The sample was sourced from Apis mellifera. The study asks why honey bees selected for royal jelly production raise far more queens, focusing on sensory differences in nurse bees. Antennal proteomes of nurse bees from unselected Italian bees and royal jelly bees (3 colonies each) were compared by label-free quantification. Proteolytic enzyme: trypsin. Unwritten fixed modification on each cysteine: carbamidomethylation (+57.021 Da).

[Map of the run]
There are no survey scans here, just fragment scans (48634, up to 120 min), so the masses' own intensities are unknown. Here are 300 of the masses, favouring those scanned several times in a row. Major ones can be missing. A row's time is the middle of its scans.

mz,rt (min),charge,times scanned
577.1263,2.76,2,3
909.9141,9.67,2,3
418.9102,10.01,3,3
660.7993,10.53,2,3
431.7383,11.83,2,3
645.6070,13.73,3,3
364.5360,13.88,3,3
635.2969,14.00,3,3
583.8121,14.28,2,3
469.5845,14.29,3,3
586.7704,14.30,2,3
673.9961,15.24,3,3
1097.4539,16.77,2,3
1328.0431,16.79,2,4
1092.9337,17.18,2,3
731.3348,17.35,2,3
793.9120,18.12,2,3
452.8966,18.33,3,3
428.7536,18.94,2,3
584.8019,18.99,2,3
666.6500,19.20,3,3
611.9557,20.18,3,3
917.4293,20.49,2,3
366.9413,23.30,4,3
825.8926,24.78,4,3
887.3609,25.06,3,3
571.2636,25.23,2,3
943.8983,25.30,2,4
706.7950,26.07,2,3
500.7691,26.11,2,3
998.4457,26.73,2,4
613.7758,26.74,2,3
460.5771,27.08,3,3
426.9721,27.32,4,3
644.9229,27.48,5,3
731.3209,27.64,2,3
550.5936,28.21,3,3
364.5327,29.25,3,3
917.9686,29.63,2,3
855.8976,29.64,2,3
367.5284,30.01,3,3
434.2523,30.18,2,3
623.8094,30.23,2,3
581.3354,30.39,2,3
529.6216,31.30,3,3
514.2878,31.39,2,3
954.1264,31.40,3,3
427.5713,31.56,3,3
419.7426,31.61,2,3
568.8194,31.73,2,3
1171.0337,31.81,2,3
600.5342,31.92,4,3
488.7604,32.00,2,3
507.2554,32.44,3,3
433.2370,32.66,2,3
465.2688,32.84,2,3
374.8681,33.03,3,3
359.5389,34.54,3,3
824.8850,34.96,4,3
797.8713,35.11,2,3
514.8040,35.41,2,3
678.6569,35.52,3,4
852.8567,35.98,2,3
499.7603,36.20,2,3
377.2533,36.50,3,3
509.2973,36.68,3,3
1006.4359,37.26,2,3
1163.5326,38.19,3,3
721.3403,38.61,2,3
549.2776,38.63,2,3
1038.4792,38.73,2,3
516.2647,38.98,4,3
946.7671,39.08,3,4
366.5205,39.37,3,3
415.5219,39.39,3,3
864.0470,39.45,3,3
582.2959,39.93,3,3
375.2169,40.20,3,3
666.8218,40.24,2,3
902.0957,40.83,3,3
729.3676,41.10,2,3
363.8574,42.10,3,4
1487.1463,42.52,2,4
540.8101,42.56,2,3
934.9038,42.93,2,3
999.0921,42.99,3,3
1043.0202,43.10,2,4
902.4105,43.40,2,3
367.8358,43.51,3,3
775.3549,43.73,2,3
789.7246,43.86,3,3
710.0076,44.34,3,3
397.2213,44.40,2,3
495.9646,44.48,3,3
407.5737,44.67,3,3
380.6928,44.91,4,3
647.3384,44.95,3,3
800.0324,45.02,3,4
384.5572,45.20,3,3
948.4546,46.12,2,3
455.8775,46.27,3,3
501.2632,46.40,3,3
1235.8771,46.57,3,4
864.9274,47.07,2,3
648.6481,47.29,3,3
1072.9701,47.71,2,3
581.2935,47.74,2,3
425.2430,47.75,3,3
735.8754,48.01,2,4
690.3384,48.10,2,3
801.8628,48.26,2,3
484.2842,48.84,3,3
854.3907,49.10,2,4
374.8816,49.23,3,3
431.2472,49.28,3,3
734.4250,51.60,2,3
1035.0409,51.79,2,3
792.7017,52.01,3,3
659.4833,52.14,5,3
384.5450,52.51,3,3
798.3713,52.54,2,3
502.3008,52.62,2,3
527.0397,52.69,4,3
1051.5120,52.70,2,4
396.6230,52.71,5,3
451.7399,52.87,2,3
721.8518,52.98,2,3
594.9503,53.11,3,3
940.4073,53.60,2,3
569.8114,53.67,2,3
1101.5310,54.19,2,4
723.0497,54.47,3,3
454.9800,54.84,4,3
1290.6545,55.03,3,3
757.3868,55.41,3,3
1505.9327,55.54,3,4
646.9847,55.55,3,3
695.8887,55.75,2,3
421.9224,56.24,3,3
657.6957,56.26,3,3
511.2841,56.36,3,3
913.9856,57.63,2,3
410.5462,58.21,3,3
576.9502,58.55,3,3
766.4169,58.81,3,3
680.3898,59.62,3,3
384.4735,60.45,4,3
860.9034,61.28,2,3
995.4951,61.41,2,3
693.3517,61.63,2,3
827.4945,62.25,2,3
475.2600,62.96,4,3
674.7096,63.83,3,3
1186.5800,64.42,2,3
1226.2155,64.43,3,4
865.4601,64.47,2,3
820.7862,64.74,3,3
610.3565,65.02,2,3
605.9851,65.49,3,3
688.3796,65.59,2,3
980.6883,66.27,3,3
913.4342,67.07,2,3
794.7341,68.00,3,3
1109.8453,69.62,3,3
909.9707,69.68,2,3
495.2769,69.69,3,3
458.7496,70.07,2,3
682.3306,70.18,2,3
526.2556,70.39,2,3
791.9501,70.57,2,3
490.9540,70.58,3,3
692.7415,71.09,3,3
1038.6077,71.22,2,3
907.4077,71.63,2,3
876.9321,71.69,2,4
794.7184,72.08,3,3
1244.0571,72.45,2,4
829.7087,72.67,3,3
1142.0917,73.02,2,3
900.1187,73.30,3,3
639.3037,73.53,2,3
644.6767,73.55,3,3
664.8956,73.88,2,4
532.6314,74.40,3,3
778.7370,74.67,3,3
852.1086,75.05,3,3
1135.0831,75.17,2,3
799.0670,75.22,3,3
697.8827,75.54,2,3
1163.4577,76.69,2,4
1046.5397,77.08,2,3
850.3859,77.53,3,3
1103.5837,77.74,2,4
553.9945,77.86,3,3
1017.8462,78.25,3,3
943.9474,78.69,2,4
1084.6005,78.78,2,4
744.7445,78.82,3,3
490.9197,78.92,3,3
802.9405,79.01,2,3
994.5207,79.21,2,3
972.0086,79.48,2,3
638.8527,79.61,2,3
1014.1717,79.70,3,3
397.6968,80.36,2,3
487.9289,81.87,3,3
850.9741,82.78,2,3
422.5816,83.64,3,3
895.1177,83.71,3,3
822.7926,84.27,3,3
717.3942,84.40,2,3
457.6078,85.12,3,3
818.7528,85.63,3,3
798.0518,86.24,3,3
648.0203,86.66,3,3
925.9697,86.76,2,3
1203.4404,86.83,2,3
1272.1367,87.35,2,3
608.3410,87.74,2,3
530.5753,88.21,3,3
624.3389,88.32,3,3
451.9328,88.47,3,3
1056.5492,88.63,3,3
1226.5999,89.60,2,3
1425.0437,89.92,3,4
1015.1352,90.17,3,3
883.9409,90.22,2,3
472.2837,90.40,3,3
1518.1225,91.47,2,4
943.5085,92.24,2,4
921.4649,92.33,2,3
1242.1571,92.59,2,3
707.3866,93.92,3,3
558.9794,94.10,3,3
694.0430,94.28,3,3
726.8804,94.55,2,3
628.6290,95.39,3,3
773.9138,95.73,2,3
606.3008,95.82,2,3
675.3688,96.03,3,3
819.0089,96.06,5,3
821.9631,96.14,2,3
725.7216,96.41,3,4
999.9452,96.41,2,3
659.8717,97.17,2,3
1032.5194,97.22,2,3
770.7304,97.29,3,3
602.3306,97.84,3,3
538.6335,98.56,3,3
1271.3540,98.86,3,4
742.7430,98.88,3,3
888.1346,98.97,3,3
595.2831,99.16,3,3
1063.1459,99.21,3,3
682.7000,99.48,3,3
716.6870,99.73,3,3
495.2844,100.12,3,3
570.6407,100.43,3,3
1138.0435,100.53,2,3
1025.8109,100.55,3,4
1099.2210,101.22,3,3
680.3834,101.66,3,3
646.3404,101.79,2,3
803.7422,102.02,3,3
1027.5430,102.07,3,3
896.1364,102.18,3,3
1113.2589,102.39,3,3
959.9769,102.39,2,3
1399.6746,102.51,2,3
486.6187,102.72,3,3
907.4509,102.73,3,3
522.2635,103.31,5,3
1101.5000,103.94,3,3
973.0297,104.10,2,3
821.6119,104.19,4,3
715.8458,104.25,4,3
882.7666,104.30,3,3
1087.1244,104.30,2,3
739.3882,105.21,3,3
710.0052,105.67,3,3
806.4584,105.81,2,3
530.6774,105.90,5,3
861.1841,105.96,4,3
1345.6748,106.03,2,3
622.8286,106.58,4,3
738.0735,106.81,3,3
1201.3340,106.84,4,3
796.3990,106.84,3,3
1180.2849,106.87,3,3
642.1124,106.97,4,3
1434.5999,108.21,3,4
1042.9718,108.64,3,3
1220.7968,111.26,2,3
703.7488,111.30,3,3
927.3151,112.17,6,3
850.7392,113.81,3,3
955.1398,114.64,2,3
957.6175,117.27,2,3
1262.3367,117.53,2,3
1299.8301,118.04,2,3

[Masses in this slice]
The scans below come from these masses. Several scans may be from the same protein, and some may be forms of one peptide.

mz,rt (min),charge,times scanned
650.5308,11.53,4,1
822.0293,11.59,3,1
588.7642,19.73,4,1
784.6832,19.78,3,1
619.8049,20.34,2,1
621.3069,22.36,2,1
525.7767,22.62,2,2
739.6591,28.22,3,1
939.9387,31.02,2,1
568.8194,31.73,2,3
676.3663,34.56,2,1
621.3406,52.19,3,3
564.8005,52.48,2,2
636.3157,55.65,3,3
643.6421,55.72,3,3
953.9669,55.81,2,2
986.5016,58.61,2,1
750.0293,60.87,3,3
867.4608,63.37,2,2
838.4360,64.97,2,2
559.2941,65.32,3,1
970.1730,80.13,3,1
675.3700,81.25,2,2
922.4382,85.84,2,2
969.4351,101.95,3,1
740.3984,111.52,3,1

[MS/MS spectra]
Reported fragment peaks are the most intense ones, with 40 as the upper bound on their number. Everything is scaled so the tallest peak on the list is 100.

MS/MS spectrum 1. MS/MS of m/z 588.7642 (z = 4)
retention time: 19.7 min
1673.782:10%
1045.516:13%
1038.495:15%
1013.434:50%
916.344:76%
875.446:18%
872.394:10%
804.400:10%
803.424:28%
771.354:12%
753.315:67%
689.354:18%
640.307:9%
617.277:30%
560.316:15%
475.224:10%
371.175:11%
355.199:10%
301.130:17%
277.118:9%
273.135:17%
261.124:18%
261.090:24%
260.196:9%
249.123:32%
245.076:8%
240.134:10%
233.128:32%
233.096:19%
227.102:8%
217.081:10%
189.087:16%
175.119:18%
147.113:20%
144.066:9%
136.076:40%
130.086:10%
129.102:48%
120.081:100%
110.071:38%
Annotation:
120.081,Imm-F
245.076,y(2)-H2O+
249.123,a(2)+
277.118,b(2)+
355.199,internal-EKP
617.277,y(5)+
1673.782,y(14)+
Rank 1: FEGDTEAEEKQDVEKPEKED (tentative, 60%)

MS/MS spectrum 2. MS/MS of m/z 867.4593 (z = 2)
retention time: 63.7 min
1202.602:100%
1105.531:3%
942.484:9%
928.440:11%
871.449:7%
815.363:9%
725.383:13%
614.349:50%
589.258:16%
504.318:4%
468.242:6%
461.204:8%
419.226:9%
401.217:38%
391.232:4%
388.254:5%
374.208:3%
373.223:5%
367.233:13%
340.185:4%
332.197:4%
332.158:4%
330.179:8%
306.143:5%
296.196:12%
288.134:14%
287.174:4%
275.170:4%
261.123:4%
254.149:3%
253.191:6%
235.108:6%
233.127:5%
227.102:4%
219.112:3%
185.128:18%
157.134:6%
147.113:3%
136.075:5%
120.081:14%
Annotation:
120.081,Imm-F
136.075,Imm-Y
147.113,y(1)+
157.134,a(2)+
185.128,b(2)+
219.112,internal-AF
227.102,internal-PE
233.127,internal-PY-CO
235.108,internal-FS
261.123,internal-PY
275.170,y(2)+
288.134,internal-AFS-H2O
306.143,internal-AFS
332.158,internal-PYA
332.197,b(3)+
340.185,internal-PEI
374.208,internal-IPY
388.254,y(3)+
391.232,a(4)+
401.217,b(4)-H2O+
419.226,b(4)+
461.204,internal-PYAE
468.242,internal-QPEI
589.258,internal-PYAEQ
614.349,y(5)+
725.383,y(6)-NH3+
871.449,y(7)+
942.484,y(8)+
1202.602,y(10)+
Rank 1: IAFSIPYAEQPEIQK (firm, 99%)

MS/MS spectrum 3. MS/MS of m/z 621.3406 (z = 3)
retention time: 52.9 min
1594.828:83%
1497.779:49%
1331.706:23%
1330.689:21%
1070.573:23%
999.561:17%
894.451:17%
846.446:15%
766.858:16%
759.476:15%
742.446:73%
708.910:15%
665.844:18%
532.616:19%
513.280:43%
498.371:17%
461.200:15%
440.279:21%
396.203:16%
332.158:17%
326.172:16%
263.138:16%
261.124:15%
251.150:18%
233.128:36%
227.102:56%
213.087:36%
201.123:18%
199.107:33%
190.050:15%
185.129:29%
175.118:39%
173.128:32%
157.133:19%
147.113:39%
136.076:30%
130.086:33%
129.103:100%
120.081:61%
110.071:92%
Against scan 2, this peptide measures about 128.10 Da heavier. The peaks in common include that scan's b(2)+ and y(1)+. Moved by the same mass: scan 2's y(5)+ to 742.446 (y(6)+ here), y(7)+ to 999.561 (y(8)+ here), y(8)+ to 1070.573 (y(9)+ here), y(10)+ to 1330.689 (y(11)+ here).
Annotation:
120.081,Imm-F
129.103,y(1)-H2O+
130.086,y(1)-NH3+
136.076,Imm-Y
147.113,y(1)+
157.133,a(2)+
185.129,b(2)+
332.158,internal-PYA
461.200,internal-PYAE
665.844,y(11)++
742.446,y(6)+
999.561,y(8)+
1070.573,y(9)+
1330.689,y(11)+
Rank 1: IAFSIPYAEQPEIQKK (good, 90%)

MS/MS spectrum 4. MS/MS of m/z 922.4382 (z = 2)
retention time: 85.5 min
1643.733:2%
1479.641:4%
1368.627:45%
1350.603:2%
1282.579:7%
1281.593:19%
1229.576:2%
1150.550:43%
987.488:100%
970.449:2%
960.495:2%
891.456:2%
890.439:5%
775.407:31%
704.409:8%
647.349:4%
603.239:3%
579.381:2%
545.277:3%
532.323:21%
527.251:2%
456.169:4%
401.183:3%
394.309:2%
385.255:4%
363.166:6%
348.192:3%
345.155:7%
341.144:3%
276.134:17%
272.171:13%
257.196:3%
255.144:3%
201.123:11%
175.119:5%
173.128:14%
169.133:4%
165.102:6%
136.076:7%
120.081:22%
Annotation:
120.081,Imm-F
136.076,Imm-Y
173.128,a(2)+
175.119,y(1)+
201.123,b(2)+
255.144,y(2)-NH3+
272.171,y(2)+
276.134,internal-FQ
341.144,internal-PDQ
345.155,internal-FQS-H2O
348.192,b(3)+
363.166,internal-FQS
385.255,y(3)+
456.169,internal-PDQD
532.323,y(4)+
545.277,b(5)-H2O+
603.239,internal-PDQDF
647.349,y(5)+
775.407,y(6)+
890.439,y(7)+
987.488,y(8)+
1150.550,y(9)+
1281.593,y(10)+
1350.603,y(11)-H2O+
1368.627,y(11)+
1479.641,y(12)-NH3+
1643.733,y(13)+
Rank 1: SIFQSMYPDQDFLPR (firm, 99%)

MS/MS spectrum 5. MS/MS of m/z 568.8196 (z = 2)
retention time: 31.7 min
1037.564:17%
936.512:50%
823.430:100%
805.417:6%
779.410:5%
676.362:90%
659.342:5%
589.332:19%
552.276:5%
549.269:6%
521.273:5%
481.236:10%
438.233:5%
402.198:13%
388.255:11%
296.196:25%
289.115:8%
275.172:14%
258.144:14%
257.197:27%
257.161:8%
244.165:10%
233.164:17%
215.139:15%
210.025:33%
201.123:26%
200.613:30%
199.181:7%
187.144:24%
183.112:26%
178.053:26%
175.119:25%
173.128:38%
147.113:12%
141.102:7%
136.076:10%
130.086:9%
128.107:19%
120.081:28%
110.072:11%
Annotation:
120.081,Imm-F
130.086,y(1)-NH3+
147.113,y(1)+
173.128,a(2)+
183.112,b(2)-H2O+
187.144,internal-TL-CO
201.123,b(2)+
215.139,internal-TL
257.161,y(2)-H2O+
258.144,y(2)-NH3+
275.172,y(2)+
289.115,internal-SSN
296.196,b(3)-H2O+
388.255,y(3)+
402.198,internal-SSNL
589.332,y(5)+
659.342,y(6)-NH3+
676.362,y(6)+
805.417,y(7)-H2O+
823.430,y(7)+
936.512,y(8)+
1037.564,y(9)+
Rank 1: VTLFSSNLQK (firm, 99%)

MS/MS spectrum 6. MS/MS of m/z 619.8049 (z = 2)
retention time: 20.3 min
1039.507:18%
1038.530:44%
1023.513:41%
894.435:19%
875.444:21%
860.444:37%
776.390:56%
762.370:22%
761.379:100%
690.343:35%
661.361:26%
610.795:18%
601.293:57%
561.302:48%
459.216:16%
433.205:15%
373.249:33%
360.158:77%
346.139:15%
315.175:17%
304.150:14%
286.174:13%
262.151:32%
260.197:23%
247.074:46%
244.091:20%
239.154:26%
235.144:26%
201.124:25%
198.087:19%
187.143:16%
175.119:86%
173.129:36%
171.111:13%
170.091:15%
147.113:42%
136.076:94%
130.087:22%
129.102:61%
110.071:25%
Annotation:
136.076,Imm-Y
175.119,y(1)+
198.087,b(2)-H2O+
262.151,y(2)+
561.302,y(5)+
610.795,precursor-H2O++
690.343,y(6)+
761.379,y(7)+
860.444,y(8)+
1023.513,y(9)+
Rank 1: QSYVAEGIESR (firm, 99%)

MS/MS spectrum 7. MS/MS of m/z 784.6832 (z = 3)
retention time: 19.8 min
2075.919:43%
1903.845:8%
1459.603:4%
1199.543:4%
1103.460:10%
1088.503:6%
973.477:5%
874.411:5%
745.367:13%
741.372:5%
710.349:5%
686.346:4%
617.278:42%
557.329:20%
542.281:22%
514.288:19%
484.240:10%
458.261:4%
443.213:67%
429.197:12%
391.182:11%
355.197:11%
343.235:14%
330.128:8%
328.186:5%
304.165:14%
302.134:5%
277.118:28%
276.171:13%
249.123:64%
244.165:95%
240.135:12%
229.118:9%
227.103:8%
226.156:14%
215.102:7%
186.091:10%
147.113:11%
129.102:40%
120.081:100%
Annotation:
120.081,Imm-F
215.102,internal-DV
227.103,internal-PE
229.118,internal-VE
249.123,a(2)+
277.118,b(2)+
302.134,internal-TEA
330.128,internal-EAE
355.197,internal-EKP
391.182,y(3)+
429.197,y(7)-NH3++
484.240,internal-EKPE
617.278,y(5)+
745.367,y(6)+
874.411,y(7)+
973.477,y(8)+
1088.503,y(9)+
1199.543,y(10)-NH3+
1903.845,y(16)+
2075.919,y(18)+
Rank 1: FEGDTEAEEKQDVEKPEKED (good, 90%)

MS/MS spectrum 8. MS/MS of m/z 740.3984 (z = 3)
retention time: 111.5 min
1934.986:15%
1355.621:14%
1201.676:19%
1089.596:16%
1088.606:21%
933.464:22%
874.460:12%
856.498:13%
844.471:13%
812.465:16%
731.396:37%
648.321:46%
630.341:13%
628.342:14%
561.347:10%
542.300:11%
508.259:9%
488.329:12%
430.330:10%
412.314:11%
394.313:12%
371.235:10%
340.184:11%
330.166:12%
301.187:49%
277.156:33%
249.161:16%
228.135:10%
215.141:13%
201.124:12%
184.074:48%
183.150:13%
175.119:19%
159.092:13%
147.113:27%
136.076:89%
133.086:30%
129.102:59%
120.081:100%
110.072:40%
Annotation:
129.102,y(1)-H2O+
136.076,Imm-Y
147.113,y(1)+
301.187,y(3)+
330.166,internal-LTD
340.184,b(3)-NH3+
630.341,y(6)+
731.396,y(7)+
844.471,y(8)+
933.464,b(8)+
Rank 1: IKDNGYEILTDLITLDTPGK (good, 90%)

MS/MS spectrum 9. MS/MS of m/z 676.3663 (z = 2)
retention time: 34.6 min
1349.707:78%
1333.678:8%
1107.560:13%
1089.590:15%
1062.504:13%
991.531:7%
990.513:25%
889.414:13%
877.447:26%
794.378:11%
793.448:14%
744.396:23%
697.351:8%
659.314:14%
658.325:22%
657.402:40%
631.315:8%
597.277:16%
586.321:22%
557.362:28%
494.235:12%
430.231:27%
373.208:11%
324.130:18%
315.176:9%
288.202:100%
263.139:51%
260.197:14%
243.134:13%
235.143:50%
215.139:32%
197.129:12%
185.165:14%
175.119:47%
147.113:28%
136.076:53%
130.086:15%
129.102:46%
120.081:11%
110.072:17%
Annotation:
129.102,y(1)-H2O+
130.086,y(1)-NH3+
136.076,Imm-Y
147.113,y(1)+
235.143,a(2)+
263.139,b(2)+
373.208,y(3)+
430.231,y(4)+
586.321,y(6)+
697.351,y(7)-NH3+
877.447,y(8)+
990.513,y(9)+
1089.590,y(10)+
Rank 1: VYVIYQGVGPEK (firm, 99%)
Likely interfering peptide: DAHVAVDSENLQLQQAER, charge 3, m/z 675.00; its peaks: y(1)+ 175.119, b(3)+ 324.130, b(5)+ 494.235, y(5)+ 631.315, y(6)+ 744.396

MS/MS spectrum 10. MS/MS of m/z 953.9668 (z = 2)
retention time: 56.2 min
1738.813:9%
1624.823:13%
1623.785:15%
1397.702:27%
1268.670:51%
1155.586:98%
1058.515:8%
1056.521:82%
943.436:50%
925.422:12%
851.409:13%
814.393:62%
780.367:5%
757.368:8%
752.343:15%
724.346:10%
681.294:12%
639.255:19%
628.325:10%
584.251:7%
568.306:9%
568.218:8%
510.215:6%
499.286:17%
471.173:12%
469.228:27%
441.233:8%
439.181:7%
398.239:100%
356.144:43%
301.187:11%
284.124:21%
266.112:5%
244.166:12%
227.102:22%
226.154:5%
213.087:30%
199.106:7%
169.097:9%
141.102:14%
Annotation:
141.102,a(2)+
169.097,b(2)+
199.106,internal-TP
213.087,internal-PD
226.154,y(2)-H2O+
227.102,internal-PE
244.166,y(2)+
266.112,b(3)-H2O+
284.124,b(3)+
301.187,y(3)+
356.144,internal-PEE
398.239,y(4)+
439.181,internal-PDPE
469.228,internal-PEEI
471.173,internal-DPEE
499.286,y(5)+
510.215,b(5)+
628.325,y(6)+
639.255,b(6)+
724.346,a(7)+
752.343,b(7)+
757.368,y(7)+
814.393,y(8)+
851.409,b(8)+
925.422,y(9)-H2O+
943.436,y(9)+
1056.521,y(10)+
1155.586,y(11)+
1268.670,y(12)+
1397.702,y(13)+
1623.785,y(15)+
1738.813,y(16)+
Rank 1: APDPEEIVLEGEETPGPK (firm, 99%)

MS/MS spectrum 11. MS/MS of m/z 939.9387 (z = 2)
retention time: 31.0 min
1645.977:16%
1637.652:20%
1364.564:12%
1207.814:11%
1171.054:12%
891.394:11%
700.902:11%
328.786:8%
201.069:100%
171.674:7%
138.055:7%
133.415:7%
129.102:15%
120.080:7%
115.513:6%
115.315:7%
Annotation:
120.080,Imm-F
1637.652,y(12)+
Rank 1: KIFRCEPCDTYFSR (tentative, 60%)

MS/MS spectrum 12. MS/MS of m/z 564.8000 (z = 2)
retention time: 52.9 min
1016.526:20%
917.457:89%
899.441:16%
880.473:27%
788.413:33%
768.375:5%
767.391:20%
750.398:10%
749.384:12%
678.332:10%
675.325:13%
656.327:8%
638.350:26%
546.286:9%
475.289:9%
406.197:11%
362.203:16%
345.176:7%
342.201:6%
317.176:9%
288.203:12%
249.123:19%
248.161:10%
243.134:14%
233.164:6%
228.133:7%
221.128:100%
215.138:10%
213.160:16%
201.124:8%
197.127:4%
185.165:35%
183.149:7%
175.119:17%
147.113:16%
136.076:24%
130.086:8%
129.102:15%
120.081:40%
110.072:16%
Annotation:
120.081,Imm-F
129.102,y(1)-H2O+
130.086,y(1)-NH3+
136.076,Imm-Y
147.113,y(1)+
215.138,internal-LE-CO
221.128,a(2)+
228.133,internal-LN
243.134,internal-LE
248.161,y(2)+
249.123,b(2)+
345.176,y(3)-NH3+
362.203,b(3)+
406.197,internal-LEY
475.289,y(4)+
638.350,y(5)+
749.384,b(6)-H2O+
767.391,b(6)+
880.473,y(7)+
Rank 1: TFLEYLNTK (firm, 99%)

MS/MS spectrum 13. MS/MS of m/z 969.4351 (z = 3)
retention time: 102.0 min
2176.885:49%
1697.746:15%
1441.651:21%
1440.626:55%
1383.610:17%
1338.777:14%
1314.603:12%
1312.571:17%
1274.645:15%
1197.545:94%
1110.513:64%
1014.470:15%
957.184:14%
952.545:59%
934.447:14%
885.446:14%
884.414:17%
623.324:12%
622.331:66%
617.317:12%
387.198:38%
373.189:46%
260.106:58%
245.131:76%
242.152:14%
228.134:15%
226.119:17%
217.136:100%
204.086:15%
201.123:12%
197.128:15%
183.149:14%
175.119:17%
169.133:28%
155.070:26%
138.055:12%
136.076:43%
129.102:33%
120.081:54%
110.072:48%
Annotation:
120.081,Imm-F
129.102,y(1)-H2O+
217.136,a(2)+
245.131,b(2)+
260.106,internal-MQ
373.189,internal-LMQ
617.317,b(5)+
622.331,y(5)+
884.414,y(7)+
1110.513,y(9)+
1197.545,y(10)+
1312.571,y(11)+
1383.610,y(12)+
1440.626,y(13)+
1697.746,y(15)+
2176.885,y(19)+
Rank 1: MLMQLLTSCMEQGADSPEFDGFRDK (good, 90%)

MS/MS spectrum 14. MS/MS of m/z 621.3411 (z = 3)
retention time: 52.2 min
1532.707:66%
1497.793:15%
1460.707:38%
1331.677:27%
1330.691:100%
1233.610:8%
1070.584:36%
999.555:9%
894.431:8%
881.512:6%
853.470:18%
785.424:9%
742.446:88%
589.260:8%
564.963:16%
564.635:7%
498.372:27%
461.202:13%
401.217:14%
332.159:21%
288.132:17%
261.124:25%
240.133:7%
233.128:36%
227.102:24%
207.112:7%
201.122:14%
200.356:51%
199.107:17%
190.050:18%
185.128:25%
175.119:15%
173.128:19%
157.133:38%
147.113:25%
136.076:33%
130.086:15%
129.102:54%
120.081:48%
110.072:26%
The same precursor as scan 3. Recurring here: that scan's b(2)+, y(1)+, y(6)+, y(8)+, y(9)+ and y(11)+.
Annotation:
120.081,Imm-F
129.102,y(1)-H2O+
130.086,y(1)-NH3+
136.076,Imm-Y
147.113,y(1)+
157.133,a(2)+
173.128,internal-SI-CO
185.128,b(2)+
199.107,internal-PE-CO
201.122,internal-SI
227.102,internal-PE
233.128,internal-PY-CO
261.124,internal-PY
332.159,internal-PYA
401.217,b(4)-H2O+
461.202,internal-PYAE
589.260,internal-PYAEQ
742.446,y(6)+
853.470,y(7)-NH3+
999.555,y(8)+
1070.584,y(9)+
1330.691,y(11)+
Rank 1: IAFSIPYAEQPEIQKK (good, 90%)

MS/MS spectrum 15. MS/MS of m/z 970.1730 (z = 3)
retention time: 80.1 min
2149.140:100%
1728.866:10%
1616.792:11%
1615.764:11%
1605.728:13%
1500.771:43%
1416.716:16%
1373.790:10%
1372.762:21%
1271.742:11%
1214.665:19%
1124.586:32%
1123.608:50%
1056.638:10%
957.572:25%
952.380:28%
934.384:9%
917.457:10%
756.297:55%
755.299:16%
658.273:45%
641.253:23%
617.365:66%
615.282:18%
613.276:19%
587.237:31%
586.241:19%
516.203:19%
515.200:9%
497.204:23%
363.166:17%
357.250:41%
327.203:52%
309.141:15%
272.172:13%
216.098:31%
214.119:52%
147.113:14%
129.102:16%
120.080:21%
Annotation:
120.080,Imm-F
216.098,b(2)+
363.166,b(3)+
917.457,y(7)+
1123.608,y(20)++
1214.665,y(10)+
1500.771,y(13)+
1615.764,y(14)+
1728.866,y(15)+
2149.140,y(19)+
Rank 1: TNFQATPPPILIDNGDAILENEKIER (good, 90%)
Likely interfering peptide: VNLIQTSQVIQVPYPLK, charge 2, m/z 970.56; its peaks: y(1)+ 147.113, b(2)+ 214.119, b(3)+ 327.203, y(3)+ 357.250, y(5)+ 617.365, y(8)+ 957.572, y(9)+ 1056.638

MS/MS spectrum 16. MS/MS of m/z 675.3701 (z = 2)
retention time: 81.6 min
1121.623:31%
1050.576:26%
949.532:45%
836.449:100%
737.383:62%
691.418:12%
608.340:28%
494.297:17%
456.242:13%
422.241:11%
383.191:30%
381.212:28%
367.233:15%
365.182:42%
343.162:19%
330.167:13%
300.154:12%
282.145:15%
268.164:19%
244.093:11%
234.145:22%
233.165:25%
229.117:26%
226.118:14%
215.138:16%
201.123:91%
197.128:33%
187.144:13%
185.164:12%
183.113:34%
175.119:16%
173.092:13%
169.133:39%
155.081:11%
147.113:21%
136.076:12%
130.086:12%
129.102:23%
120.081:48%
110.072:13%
Annotation:
120.081,Imm-F
129.102,y(1)-H2O+
130.086,y(1)-NH3+
147.113,y(1)+
155.081,internal-AT-H2O
173.092,internal-AT
187.144,internal-TL-CO
197.128,internal-TL-H2O
201.123,a(2)+
215.138,internal-TL
229.117,b(2)+
234.145,y(2)+
244.093,internal-EN
282.145,b(3)-H2O+
300.154,b(3)+
343.162,internal-VEN
381.212,y(3)+
383.191,b(4)-H2O+
456.242,internal-LVEN
494.297,y(4)+
608.340,y(5)+
737.383,y(6)+
836.449,y(7)+
949.532,y(8)+
1050.576,y(9)+
1121.623,y(10)+
Rank 1: EVATLVENLFSK (firm, 99%)

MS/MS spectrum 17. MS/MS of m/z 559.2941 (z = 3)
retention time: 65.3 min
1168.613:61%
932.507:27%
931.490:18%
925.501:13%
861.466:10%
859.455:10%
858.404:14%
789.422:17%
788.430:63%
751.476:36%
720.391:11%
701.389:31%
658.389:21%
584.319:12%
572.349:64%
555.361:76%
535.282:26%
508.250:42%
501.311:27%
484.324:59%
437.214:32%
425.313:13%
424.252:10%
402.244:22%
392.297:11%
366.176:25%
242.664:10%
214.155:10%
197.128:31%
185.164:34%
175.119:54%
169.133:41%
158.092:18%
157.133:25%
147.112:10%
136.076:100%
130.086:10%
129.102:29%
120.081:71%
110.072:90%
Annotation:
136.076,Imm-Y
158.092,y(1)-NH3+
175.119,y(1)+
214.155,a(2)+
402.244,y(3)+
424.252,b(4)-H2O+
501.311,y(4)+
572.349,y(5)+
701.389,y(6)+
788.430,y(7)+
859.455,y(8)+
Rank 1: QLSIPDYASEAVLNR (firm, 99%)

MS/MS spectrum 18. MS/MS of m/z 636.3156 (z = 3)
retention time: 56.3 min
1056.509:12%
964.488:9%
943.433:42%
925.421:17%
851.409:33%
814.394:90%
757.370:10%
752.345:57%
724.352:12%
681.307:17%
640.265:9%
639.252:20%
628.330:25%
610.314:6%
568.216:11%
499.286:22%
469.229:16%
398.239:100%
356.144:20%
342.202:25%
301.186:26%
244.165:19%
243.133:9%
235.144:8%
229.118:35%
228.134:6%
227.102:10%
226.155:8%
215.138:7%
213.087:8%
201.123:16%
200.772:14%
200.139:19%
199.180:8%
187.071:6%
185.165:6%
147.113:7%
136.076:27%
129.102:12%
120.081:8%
The same neutral mass as scan 10, at another charge and at about the same time. Recurring here: scan 10's y(3)+, y(4)+, y(5)+, y(6)+, y(7)+, y(8)+, y(9)+ and y(10)+.
Annotation:
129.102,y(1)-H2O+
147.113,y(1)+
187.071,internal-EG
213.087,internal-PD
215.138,internal-EI-CO
226.155,y(2)-H2O+
227.102,internal-PE
243.133,internal-EI
244.165,y(2)+
301.186,y(3)+
342.202,internal-EIV
356.144,internal-PEE
398.239,y(4)+
469.229,internal-PEEI
499.286,y(5)+
610.314,y(6)-H2O+
628.330,y(6)+
681.307,internal-PDPEEI
724.352,a(7)+
752.345,b(7)+
757.370,y(7)+
814.394,y(8)+
851.409,b(8)+
925.421,y(9)-H2O+
943.433,y(9)+
964.488,b(9)+
1056.509,y(10)+
Rank 1: APDPEEIVLEGEETPGPK (firm, 99%)

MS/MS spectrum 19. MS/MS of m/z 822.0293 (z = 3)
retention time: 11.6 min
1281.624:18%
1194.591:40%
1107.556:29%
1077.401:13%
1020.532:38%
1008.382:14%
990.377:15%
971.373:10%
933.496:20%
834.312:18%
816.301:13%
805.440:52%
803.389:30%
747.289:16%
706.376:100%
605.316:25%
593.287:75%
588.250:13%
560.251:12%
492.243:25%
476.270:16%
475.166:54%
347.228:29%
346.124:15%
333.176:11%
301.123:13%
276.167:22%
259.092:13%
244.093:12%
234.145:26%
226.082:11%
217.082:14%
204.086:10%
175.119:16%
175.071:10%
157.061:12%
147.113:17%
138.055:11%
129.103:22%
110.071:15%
Annotation:
110.071,Imm-H
157.061,internal-SS-H2O
175.071,internal-SS
175.119,y(1)+
217.082,internal-SE
276.167,y(2)+
492.243,y(4)+
593.287,y(5)+
706.376,y(6)+
747.289,b(8)+
805.440,y(7)+
816.301,b(9)-H2O+
834.312,b(9)+
933.496,y(8)+
990.377,b(11)-H2O+
1008.382,b(11)+
1020.532,y(9)+
1077.401,b(12)-H2O+
1107.556,y(10)+
1194.591,y(11)+
1281.624,y(12)+
Rank 1: HSSSSSSSSSSSSSSSSQVITSETR picked at isotope +1 (firm, 99%)

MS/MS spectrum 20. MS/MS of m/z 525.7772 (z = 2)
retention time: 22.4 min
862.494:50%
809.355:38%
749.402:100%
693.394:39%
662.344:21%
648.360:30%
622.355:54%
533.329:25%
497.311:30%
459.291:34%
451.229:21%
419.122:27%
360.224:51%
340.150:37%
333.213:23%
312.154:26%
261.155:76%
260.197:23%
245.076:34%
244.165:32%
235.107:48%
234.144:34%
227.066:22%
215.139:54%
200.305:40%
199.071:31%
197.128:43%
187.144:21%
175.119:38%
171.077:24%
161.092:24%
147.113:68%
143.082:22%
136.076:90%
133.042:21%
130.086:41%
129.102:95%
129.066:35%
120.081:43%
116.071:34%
Annotation:
129.102,y(1)-H2O+
130.086,y(1)-NH3+
136.076,Imm-Y
147.113,y(1)+
227.066,b(2)-H2O+
245.076,b(2)+
261.155,y(2)+
340.150,b(3)-H2O+
360.224,y(3)+
459.291,y(4)+
622.355,y(5)+
693.394,y(6)+
Rank 1: EDLAYVVNK (firm, 99%)
Likely interfering peptide: STLTDSLVSK, charge 2, m/z 525.79; its peaks: y(2)+ 234.144, y(3)+ 333.213, y(5)+ 533.329, y(6)+ 648.360, y(7)+ 749.402

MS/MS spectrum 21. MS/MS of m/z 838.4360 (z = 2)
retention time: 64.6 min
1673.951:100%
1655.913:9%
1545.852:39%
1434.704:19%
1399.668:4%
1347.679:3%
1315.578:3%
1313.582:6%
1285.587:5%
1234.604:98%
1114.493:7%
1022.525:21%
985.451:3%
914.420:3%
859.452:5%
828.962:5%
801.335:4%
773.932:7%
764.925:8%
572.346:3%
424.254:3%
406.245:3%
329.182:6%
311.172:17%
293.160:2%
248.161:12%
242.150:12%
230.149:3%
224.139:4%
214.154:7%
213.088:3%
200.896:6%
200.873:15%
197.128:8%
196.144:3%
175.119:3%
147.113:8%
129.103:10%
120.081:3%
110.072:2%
Annotation:
175.119,y(1)+
213.088,internal-PD
214.154,a(2)+
224.139,b(2)-H2O+
242.150,b(2)+
311.172,b(3)-H2O+
329.182,b(3)+
424.254,b(4)-H2O+
572.346,y(5)+
1022.525,y(9)+
1234.604,y(11)+
1347.679,y(12)+
Rank 1: QLSIPDYASEAVLNR (firm, 99%)

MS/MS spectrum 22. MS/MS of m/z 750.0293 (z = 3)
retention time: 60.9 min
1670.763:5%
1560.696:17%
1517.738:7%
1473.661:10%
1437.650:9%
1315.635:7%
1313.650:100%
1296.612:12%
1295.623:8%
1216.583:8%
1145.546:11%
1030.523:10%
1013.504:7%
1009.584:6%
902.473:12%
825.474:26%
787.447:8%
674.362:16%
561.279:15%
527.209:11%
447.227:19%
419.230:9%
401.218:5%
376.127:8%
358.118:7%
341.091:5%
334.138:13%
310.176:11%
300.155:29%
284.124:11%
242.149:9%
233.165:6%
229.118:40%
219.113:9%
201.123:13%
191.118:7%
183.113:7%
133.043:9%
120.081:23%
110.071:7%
Annotation:
110.071,Imm-H
120.081,Imm-F
133.043,Imm-C(cam)
191.118,internal-AF-CO
201.123,a(2)+
219.113,internal-AF
229.118,b(2)+
242.149,internal-LQ
284.124,internal-PAD
300.155,b(3)+
310.176,y(2)+
334.138,internal-DAF
358.118,internal-QSC-H2O
376.127,internal-QSC
419.230,a(4)+
447.227,b(4)+
527.209,internal-PADQD
561.279,y(4)+
674.362,y(5)+
787.447,y(6)+
902.473,y(7)+
1013.504,y(8)-NH3+
1030.523,y(8)+
1145.546,y(9)+
1216.583,y(10)+
1295.623,y(11)-H2O+
1296.612,y(11)-NH3+
1313.650,y(11)+
1473.661,y(12)+
1560.696,y(13)+
1670.763,b(15)-NH3+
Rank 1: LDAFLQSCPADQDIINHYK (firm, 99%)

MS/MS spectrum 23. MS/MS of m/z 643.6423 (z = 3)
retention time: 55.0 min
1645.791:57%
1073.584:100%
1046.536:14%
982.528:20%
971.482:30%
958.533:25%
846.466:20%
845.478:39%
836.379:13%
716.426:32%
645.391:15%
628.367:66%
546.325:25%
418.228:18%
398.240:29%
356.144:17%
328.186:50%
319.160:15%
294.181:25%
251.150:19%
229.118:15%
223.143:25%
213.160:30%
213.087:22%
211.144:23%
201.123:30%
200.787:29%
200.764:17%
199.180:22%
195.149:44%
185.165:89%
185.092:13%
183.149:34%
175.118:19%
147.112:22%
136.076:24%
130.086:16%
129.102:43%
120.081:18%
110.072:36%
Annotation:
129.102,y(1)-H2O+
130.086,y(1)-NH3+
147.112,y(1)+
398.240,y(4)+
836.379,y(8)+
1645.791,y(15)+
Rank 1: APDPEEIVLEGEETPGPK with a sodium ion in place of a proton (+21.982 Da); the site is not settled (tentative, 40%)

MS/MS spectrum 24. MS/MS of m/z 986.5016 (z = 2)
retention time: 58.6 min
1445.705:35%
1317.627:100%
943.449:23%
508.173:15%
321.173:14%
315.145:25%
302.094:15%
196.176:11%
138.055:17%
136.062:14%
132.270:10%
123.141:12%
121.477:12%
Annotation:
315.145,b(3)+
1317.627,y(12)+
1445.705,y(14)+
Rank 1: GWAIVGAPEAETPQAGVYR (tentative, 60%)

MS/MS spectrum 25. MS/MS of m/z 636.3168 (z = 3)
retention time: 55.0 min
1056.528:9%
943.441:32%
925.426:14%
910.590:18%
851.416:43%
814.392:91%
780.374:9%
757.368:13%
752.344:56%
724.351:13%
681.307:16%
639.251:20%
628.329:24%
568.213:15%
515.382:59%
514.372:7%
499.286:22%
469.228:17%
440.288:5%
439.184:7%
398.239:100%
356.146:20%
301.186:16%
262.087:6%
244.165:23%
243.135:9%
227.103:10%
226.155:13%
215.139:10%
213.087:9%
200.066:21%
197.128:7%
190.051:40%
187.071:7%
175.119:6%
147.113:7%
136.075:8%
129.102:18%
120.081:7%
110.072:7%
Same precursor as scan 18. The peaks in common include scan 18's y(3)+, y(4)+, y(5)+, y(6)+, y(7)+, y(8)+, y(9)+ and y(10)+.
Annotation:
129.102,y(1)-H2O+
147.113,y(1)+
187.071,internal-EG
213.087,internal-PD
215.139,internal-EI-CO
226.155,y(2)-H2O+
227.103,internal-PE
243.135,internal-EI
244.165,y(2)+
301.186,y(3)+
356.146,internal-PEE
398.239,y(4)+
439.184,internal-PDPE
469.228,internal-PEEI
499.286,y(5)+
628.329,y(6)+
681.307,internal-PDPEEI
724.351,a(7)+
752.344,b(7)+
757.368,y(7)+
814.392,y(8)+
851.416,b(8)+
925.426,y(9)-H2O+
943.441,y(9)+
1056.528,y(10)+
Rank 1: APDPEEIVLEGEETPGPK (firm, 99%)

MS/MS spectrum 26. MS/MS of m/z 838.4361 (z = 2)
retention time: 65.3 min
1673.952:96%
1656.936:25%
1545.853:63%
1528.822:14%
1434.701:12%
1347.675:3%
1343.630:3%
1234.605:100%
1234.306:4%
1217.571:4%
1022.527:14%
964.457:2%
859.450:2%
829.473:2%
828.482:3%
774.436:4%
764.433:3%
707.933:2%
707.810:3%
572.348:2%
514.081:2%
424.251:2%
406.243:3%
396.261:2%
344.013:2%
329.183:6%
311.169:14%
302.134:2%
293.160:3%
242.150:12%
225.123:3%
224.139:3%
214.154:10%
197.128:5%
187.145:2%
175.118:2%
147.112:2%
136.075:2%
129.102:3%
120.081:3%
Same precursor as scan 21. The peaks in common include scan 21's b(2)+, b(3)+, y(1)+, y(5)+, y(9)+, y(11)+ and y(12)+.
Annotation:
136.075,Imm-Y
175.118,y(1)+
214.154,a(2)+
224.139,b(2)-H2O+
225.123,b(2)-NH3+
242.150,b(2)+
311.169,b(3)-H2O+
329.183,b(3)+
424.251,b(4)-H2O+
572.348,y(5)+
859.450,y(8)+
1022.527,y(9)+
1217.571,y(11)-NH3+
1234.605,y(11)+
1347.675,y(12)+
1434.701,y(13)+
Rank 1: QLSIPDYASEAVLNR (firm, 99%)

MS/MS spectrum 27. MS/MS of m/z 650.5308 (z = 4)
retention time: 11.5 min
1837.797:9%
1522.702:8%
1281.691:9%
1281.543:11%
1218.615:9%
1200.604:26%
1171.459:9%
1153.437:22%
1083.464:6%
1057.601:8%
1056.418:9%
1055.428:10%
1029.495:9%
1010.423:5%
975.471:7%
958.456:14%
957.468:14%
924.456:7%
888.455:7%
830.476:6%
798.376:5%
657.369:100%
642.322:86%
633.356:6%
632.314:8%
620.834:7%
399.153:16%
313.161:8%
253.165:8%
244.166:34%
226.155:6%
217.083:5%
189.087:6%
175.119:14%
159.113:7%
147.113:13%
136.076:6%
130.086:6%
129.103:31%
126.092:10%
Annotation:
129.103,y(1)-H2O+
130.086,y(1)-NH3+
147.113,y(1)+
189.087,a(2)+
217.083,b(2)+
1522.702,y(14)+
Rank 1: DTQTDSIGDGSSSGDEKADDDKVEK (tentative, 60%)

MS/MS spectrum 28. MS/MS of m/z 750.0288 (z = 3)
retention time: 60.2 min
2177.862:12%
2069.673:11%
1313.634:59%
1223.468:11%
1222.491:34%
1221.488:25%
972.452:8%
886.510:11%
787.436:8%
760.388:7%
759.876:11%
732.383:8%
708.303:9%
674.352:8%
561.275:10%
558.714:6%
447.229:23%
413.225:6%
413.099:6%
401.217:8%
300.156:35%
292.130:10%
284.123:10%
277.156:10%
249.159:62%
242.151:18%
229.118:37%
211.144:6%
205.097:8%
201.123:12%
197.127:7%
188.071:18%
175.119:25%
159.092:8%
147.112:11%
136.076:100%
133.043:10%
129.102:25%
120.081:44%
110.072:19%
The same precursor as scan 22. Shared peaks include that scan's b(2)+, b(3)+, b(4)+, y(4)+, y(5)+, y(6)+ and y(11)+.
Annotation:
110.072,Imm-H
120.081,Imm-F
129.102,y(1)-H2O+
133.043,Imm-C(cam)
136.076,Imm-Y
147.112,y(1)+
201.123,a(2)+
229.118,b(2)+
242.151,internal-LQ
284.123,internal-PAD
300.156,b(3)+
447.229,b(4)+
561.275,y(4)+
674.352,y(5)+
787.436,y(6)+
1313.634,y(11)+
Rank 1: LDAFLQSCPADQDIINHYK (good, 90%)

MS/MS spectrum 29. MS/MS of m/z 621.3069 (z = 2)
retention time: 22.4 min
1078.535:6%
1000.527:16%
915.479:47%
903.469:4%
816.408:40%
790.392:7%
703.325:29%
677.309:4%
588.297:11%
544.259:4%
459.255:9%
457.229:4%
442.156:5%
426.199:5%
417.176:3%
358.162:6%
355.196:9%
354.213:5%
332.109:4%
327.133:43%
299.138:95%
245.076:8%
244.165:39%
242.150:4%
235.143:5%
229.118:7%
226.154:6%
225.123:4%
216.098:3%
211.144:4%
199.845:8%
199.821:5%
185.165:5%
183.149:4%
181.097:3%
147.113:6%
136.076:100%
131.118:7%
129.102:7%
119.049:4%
Annotation:
129.102,y(1)-H2O+
136.076,Imm-Y
147.113,y(1)+
216.098,internal-SQ
226.154,y(2)-H2O+
229.118,internal-ID
244.165,y(2)+
245.076,internal-DE
299.138,a(2)+
327.133,b(2)+
332.109,internal-DES
354.213,y(3)-H2O+
355.196,y(3)-NH3+
358.162,internal-IDE
426.199,b(3)+
457.229,internal-VIDE
459.255,y(4)+
588.297,y(5)+
703.325,y(6)+
816.408,y(7)+
915.479,y(8)+
1078.535,y(9)+
Rank 1: YYVIDESQPK (firm, 99%)

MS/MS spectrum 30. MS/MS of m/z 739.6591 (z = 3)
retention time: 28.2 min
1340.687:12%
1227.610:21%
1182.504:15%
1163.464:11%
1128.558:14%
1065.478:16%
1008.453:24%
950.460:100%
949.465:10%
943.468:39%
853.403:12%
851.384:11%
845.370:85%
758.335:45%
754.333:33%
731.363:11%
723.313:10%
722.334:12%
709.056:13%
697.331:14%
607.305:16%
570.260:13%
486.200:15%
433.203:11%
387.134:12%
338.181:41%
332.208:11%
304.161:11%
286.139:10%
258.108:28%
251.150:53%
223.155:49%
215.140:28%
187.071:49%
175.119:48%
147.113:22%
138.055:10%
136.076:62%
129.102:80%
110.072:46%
Annotation:
110.072,Imm-H
136.076,Imm-Y
175.119,y(1)+
258.108,b(3)+
304.161,y(2)+
433.203,y(3)+
570.260,y(4)+
758.335,y(6)+
845.370,y(7)+
1008.453,y(8)+
1182.504,y(10)+
Rank 1: AGEIEKDYESSYSSTHEER (firm, 99%)
Likely interfering peptide: EGINDPVTEADYR, charge 2, m/z 739.84; its peaks: b(2)+ 187.071, y(2)+ 338.181, y(6)+ 754.333, y(7)+ 853.403, y(8)+ 950.460, y(9)+ 1065.478

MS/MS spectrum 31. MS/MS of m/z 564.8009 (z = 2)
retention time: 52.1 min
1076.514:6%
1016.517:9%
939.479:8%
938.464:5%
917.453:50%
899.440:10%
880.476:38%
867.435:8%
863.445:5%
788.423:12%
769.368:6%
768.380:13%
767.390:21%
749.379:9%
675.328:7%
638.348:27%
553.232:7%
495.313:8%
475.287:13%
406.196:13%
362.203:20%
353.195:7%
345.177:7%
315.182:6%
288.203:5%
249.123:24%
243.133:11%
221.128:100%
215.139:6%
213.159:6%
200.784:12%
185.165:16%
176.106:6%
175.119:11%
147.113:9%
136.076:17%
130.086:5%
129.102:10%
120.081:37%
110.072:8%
The same precursor as scan 12. Recurring here: that scan's b(2)+, b(3)+, b(6)+, y(1)+, y(4)+, y(5)+ and y(7)+.
Annotation:
120.081,Imm-F
129.102,y(1)-H2O+
130.086,y(1)-NH3+
136.076,Imm-Y
147.113,y(1)+
215.139,internal-LE-CO
221.128,a(2)+
243.133,internal-LE
249.123,b(2)+
345.177,y(3)-NH3+
362.203,b(3)+
406.196,internal-LEY
475.287,y(4)+
638.348,y(5)+
749.379,b(6)-H2O+
767.390,b(6)+
880.476,y(7)+
Rank 1: TFLEYLNTK (firm, 99%)

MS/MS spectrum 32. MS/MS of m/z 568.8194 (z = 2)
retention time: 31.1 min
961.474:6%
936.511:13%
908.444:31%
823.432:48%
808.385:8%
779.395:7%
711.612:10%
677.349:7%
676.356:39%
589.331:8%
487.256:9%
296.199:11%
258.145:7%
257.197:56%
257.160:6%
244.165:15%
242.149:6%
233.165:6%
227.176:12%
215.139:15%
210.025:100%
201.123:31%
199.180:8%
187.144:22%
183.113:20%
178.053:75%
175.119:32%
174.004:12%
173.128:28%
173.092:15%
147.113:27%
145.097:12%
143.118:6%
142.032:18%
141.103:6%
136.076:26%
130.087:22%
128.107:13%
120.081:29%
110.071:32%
Same precursor as scan 5. Recurring here: that scan's b(2)+, y(1)+, y(5)+, y(6)+, y(7)+ and y(8)+.
Annotation:
120.081,Imm-F
130.087,y(1)-NH3+
147.113,y(1)+
173.128,a(2)+
183.113,b(2)-H2O+
201.123,b(2)+
257.160,y(2)-H2O+
258.145,y(2)-NH3+
296.199,b(3)-H2O+
589.331,y(5)+
676.356,y(6)+
823.432,y(7)+
936.511,y(8)+
Rank 1: VTLFSSNLQK (firm, 99%)

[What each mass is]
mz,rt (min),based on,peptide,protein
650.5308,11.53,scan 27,DTQTDSIGDGSSSGDEKADDDKVEK (uncertain),"Rep, if the peptide is right"
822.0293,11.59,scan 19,HSSSSSSSSSSSSSSSSQVITSETR picked at isotope +1,Integrin alpha-PS2 isoform X1 (A0A7M7FXW2)
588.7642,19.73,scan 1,FEGDTEAEEKQDVEKPEKED (uncertain),"Rep, if the peptide is right"
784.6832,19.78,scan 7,FEGDTEAEEKQDVEKPEKED,Rep
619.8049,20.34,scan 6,QSYVAEGIESR,Integrin alpha-PS2 isoform X1 (A0A7M7FXW2)
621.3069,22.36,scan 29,YYVIDESQPK,Glyoxalase domain-containing protein 4 (A0A7M7R9K2)
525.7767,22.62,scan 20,EDLAYVVNK,Rep
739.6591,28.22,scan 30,AGEIEKDYESSYSSTHEER,Integrin alpha-PS2 isoform X1 (A0A7M7FXW2)
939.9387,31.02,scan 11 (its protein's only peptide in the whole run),KIFRCEPCDTYFSR (uncertain),"Zinc finger protein 2 homolog isoform X1 (A0A7M7GVF1), if the peptide is right (rests on one peptide)"
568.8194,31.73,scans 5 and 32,VTLFSSNLQK,Glyoxalase domain-containing protein 4 (A0A7M7R9K2)
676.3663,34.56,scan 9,VYVIYQGVGPEK,Integrin alpha-PS2 isoform X1 (A0A7M7FXW2)
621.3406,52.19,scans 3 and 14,IAFSIPYAEQPEIQKK,Glyoxalase domain-containing protein 4 (A0A7M7R9K2)
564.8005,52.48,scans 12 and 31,TFLEYLNTK,Rep
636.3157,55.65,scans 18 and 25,APDPEEIVLEGEETPGPK,Rep
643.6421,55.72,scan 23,"APDPEEIVLEGEETPGPK and a sodium ion in place of a proton (+21.982 Da), position not fixed by the fragments (only a guess)","Rep, if the peptide is right"
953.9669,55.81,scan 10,APDPEEIVLEGEETPGPK,Rep
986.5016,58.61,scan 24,GWAIVGAPEAETPQAGVYR (uncertain),"Integrin alpha-PS2 isoform X1 (A0A7M7FXW2), if the peptide is right"
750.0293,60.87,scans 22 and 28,LDAFLQSCPADQDIINHYK,Chloride intracellular channel exc-4 (A0A7M7R4K8)
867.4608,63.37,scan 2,IAFSIPYAEQPEIQK,Glyoxalase domain-containing protein 4 (A0A7M7R9K2)
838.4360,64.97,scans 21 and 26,QLSIPDYASEAVLNR,Glyoxalase domain-containing protein 4 (A0A7M7R9K2)
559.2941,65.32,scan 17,QLSIPDYASEAVLNR,Glyoxalase domain-containing protein 4 (A0A7M7R9K2)
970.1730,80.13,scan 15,TNFQATPPPILIDNGDAILENEKIER,Chloride intracellular channel exc-4 (A0A7M7R4K8)
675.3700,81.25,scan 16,EVATLVENLFSK,Chloride intracellular channel exc-4 (A0A7M7R4K8)
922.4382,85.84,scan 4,SIFQSMYPDQDFLPR,Rep
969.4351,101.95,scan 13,MLMQLLTSCMEQGADSPEFDGFRDK,Rep
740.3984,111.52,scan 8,IKDNGYEILTDLITLDTPGK,Glyoxalase domain-containing protein 4 (A0A7M7R9K2)

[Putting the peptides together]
- Scans 2, 3, 5, 8, 14, 17, 21, 26, 29 and 32: 6 peptides of Glyoxalase domain-containing protein 4 (552722, A0A7M7R9K2). These scans cover residues 124-133, 141-150, 200-235 and 261-275 of its 281 residues.
- Scans 4, 7, 10, 12, 13, 18, 20, 25 and 31: 6 peptides of Rab proteins geranylgeranyltransferase component A (Rep, A0A7M6UEI9). These scans cover residues 225-258, 444-452 and 545-597 of its 597 residues. Scans 1, 23 and 27 may belong here too.
- Scans 6, 9, 19 and 30: 4 peptides of Integrin alpha-PS2 isoform X1 (LOC724548, A0A7M7FXW2). These scans cover residues 381-392, 967-991, 1308-1318 and 1395-1413 of its 1644 residues. Scan 24 may belong here too.
- Scans 15, 16, 22 and 28: 3 peptides of Chloride intracellular channel exc-4 (408481, A0A7M7R4K8). These scans cover residues 72-97, 115-126 and 213-231 of its 260 residues.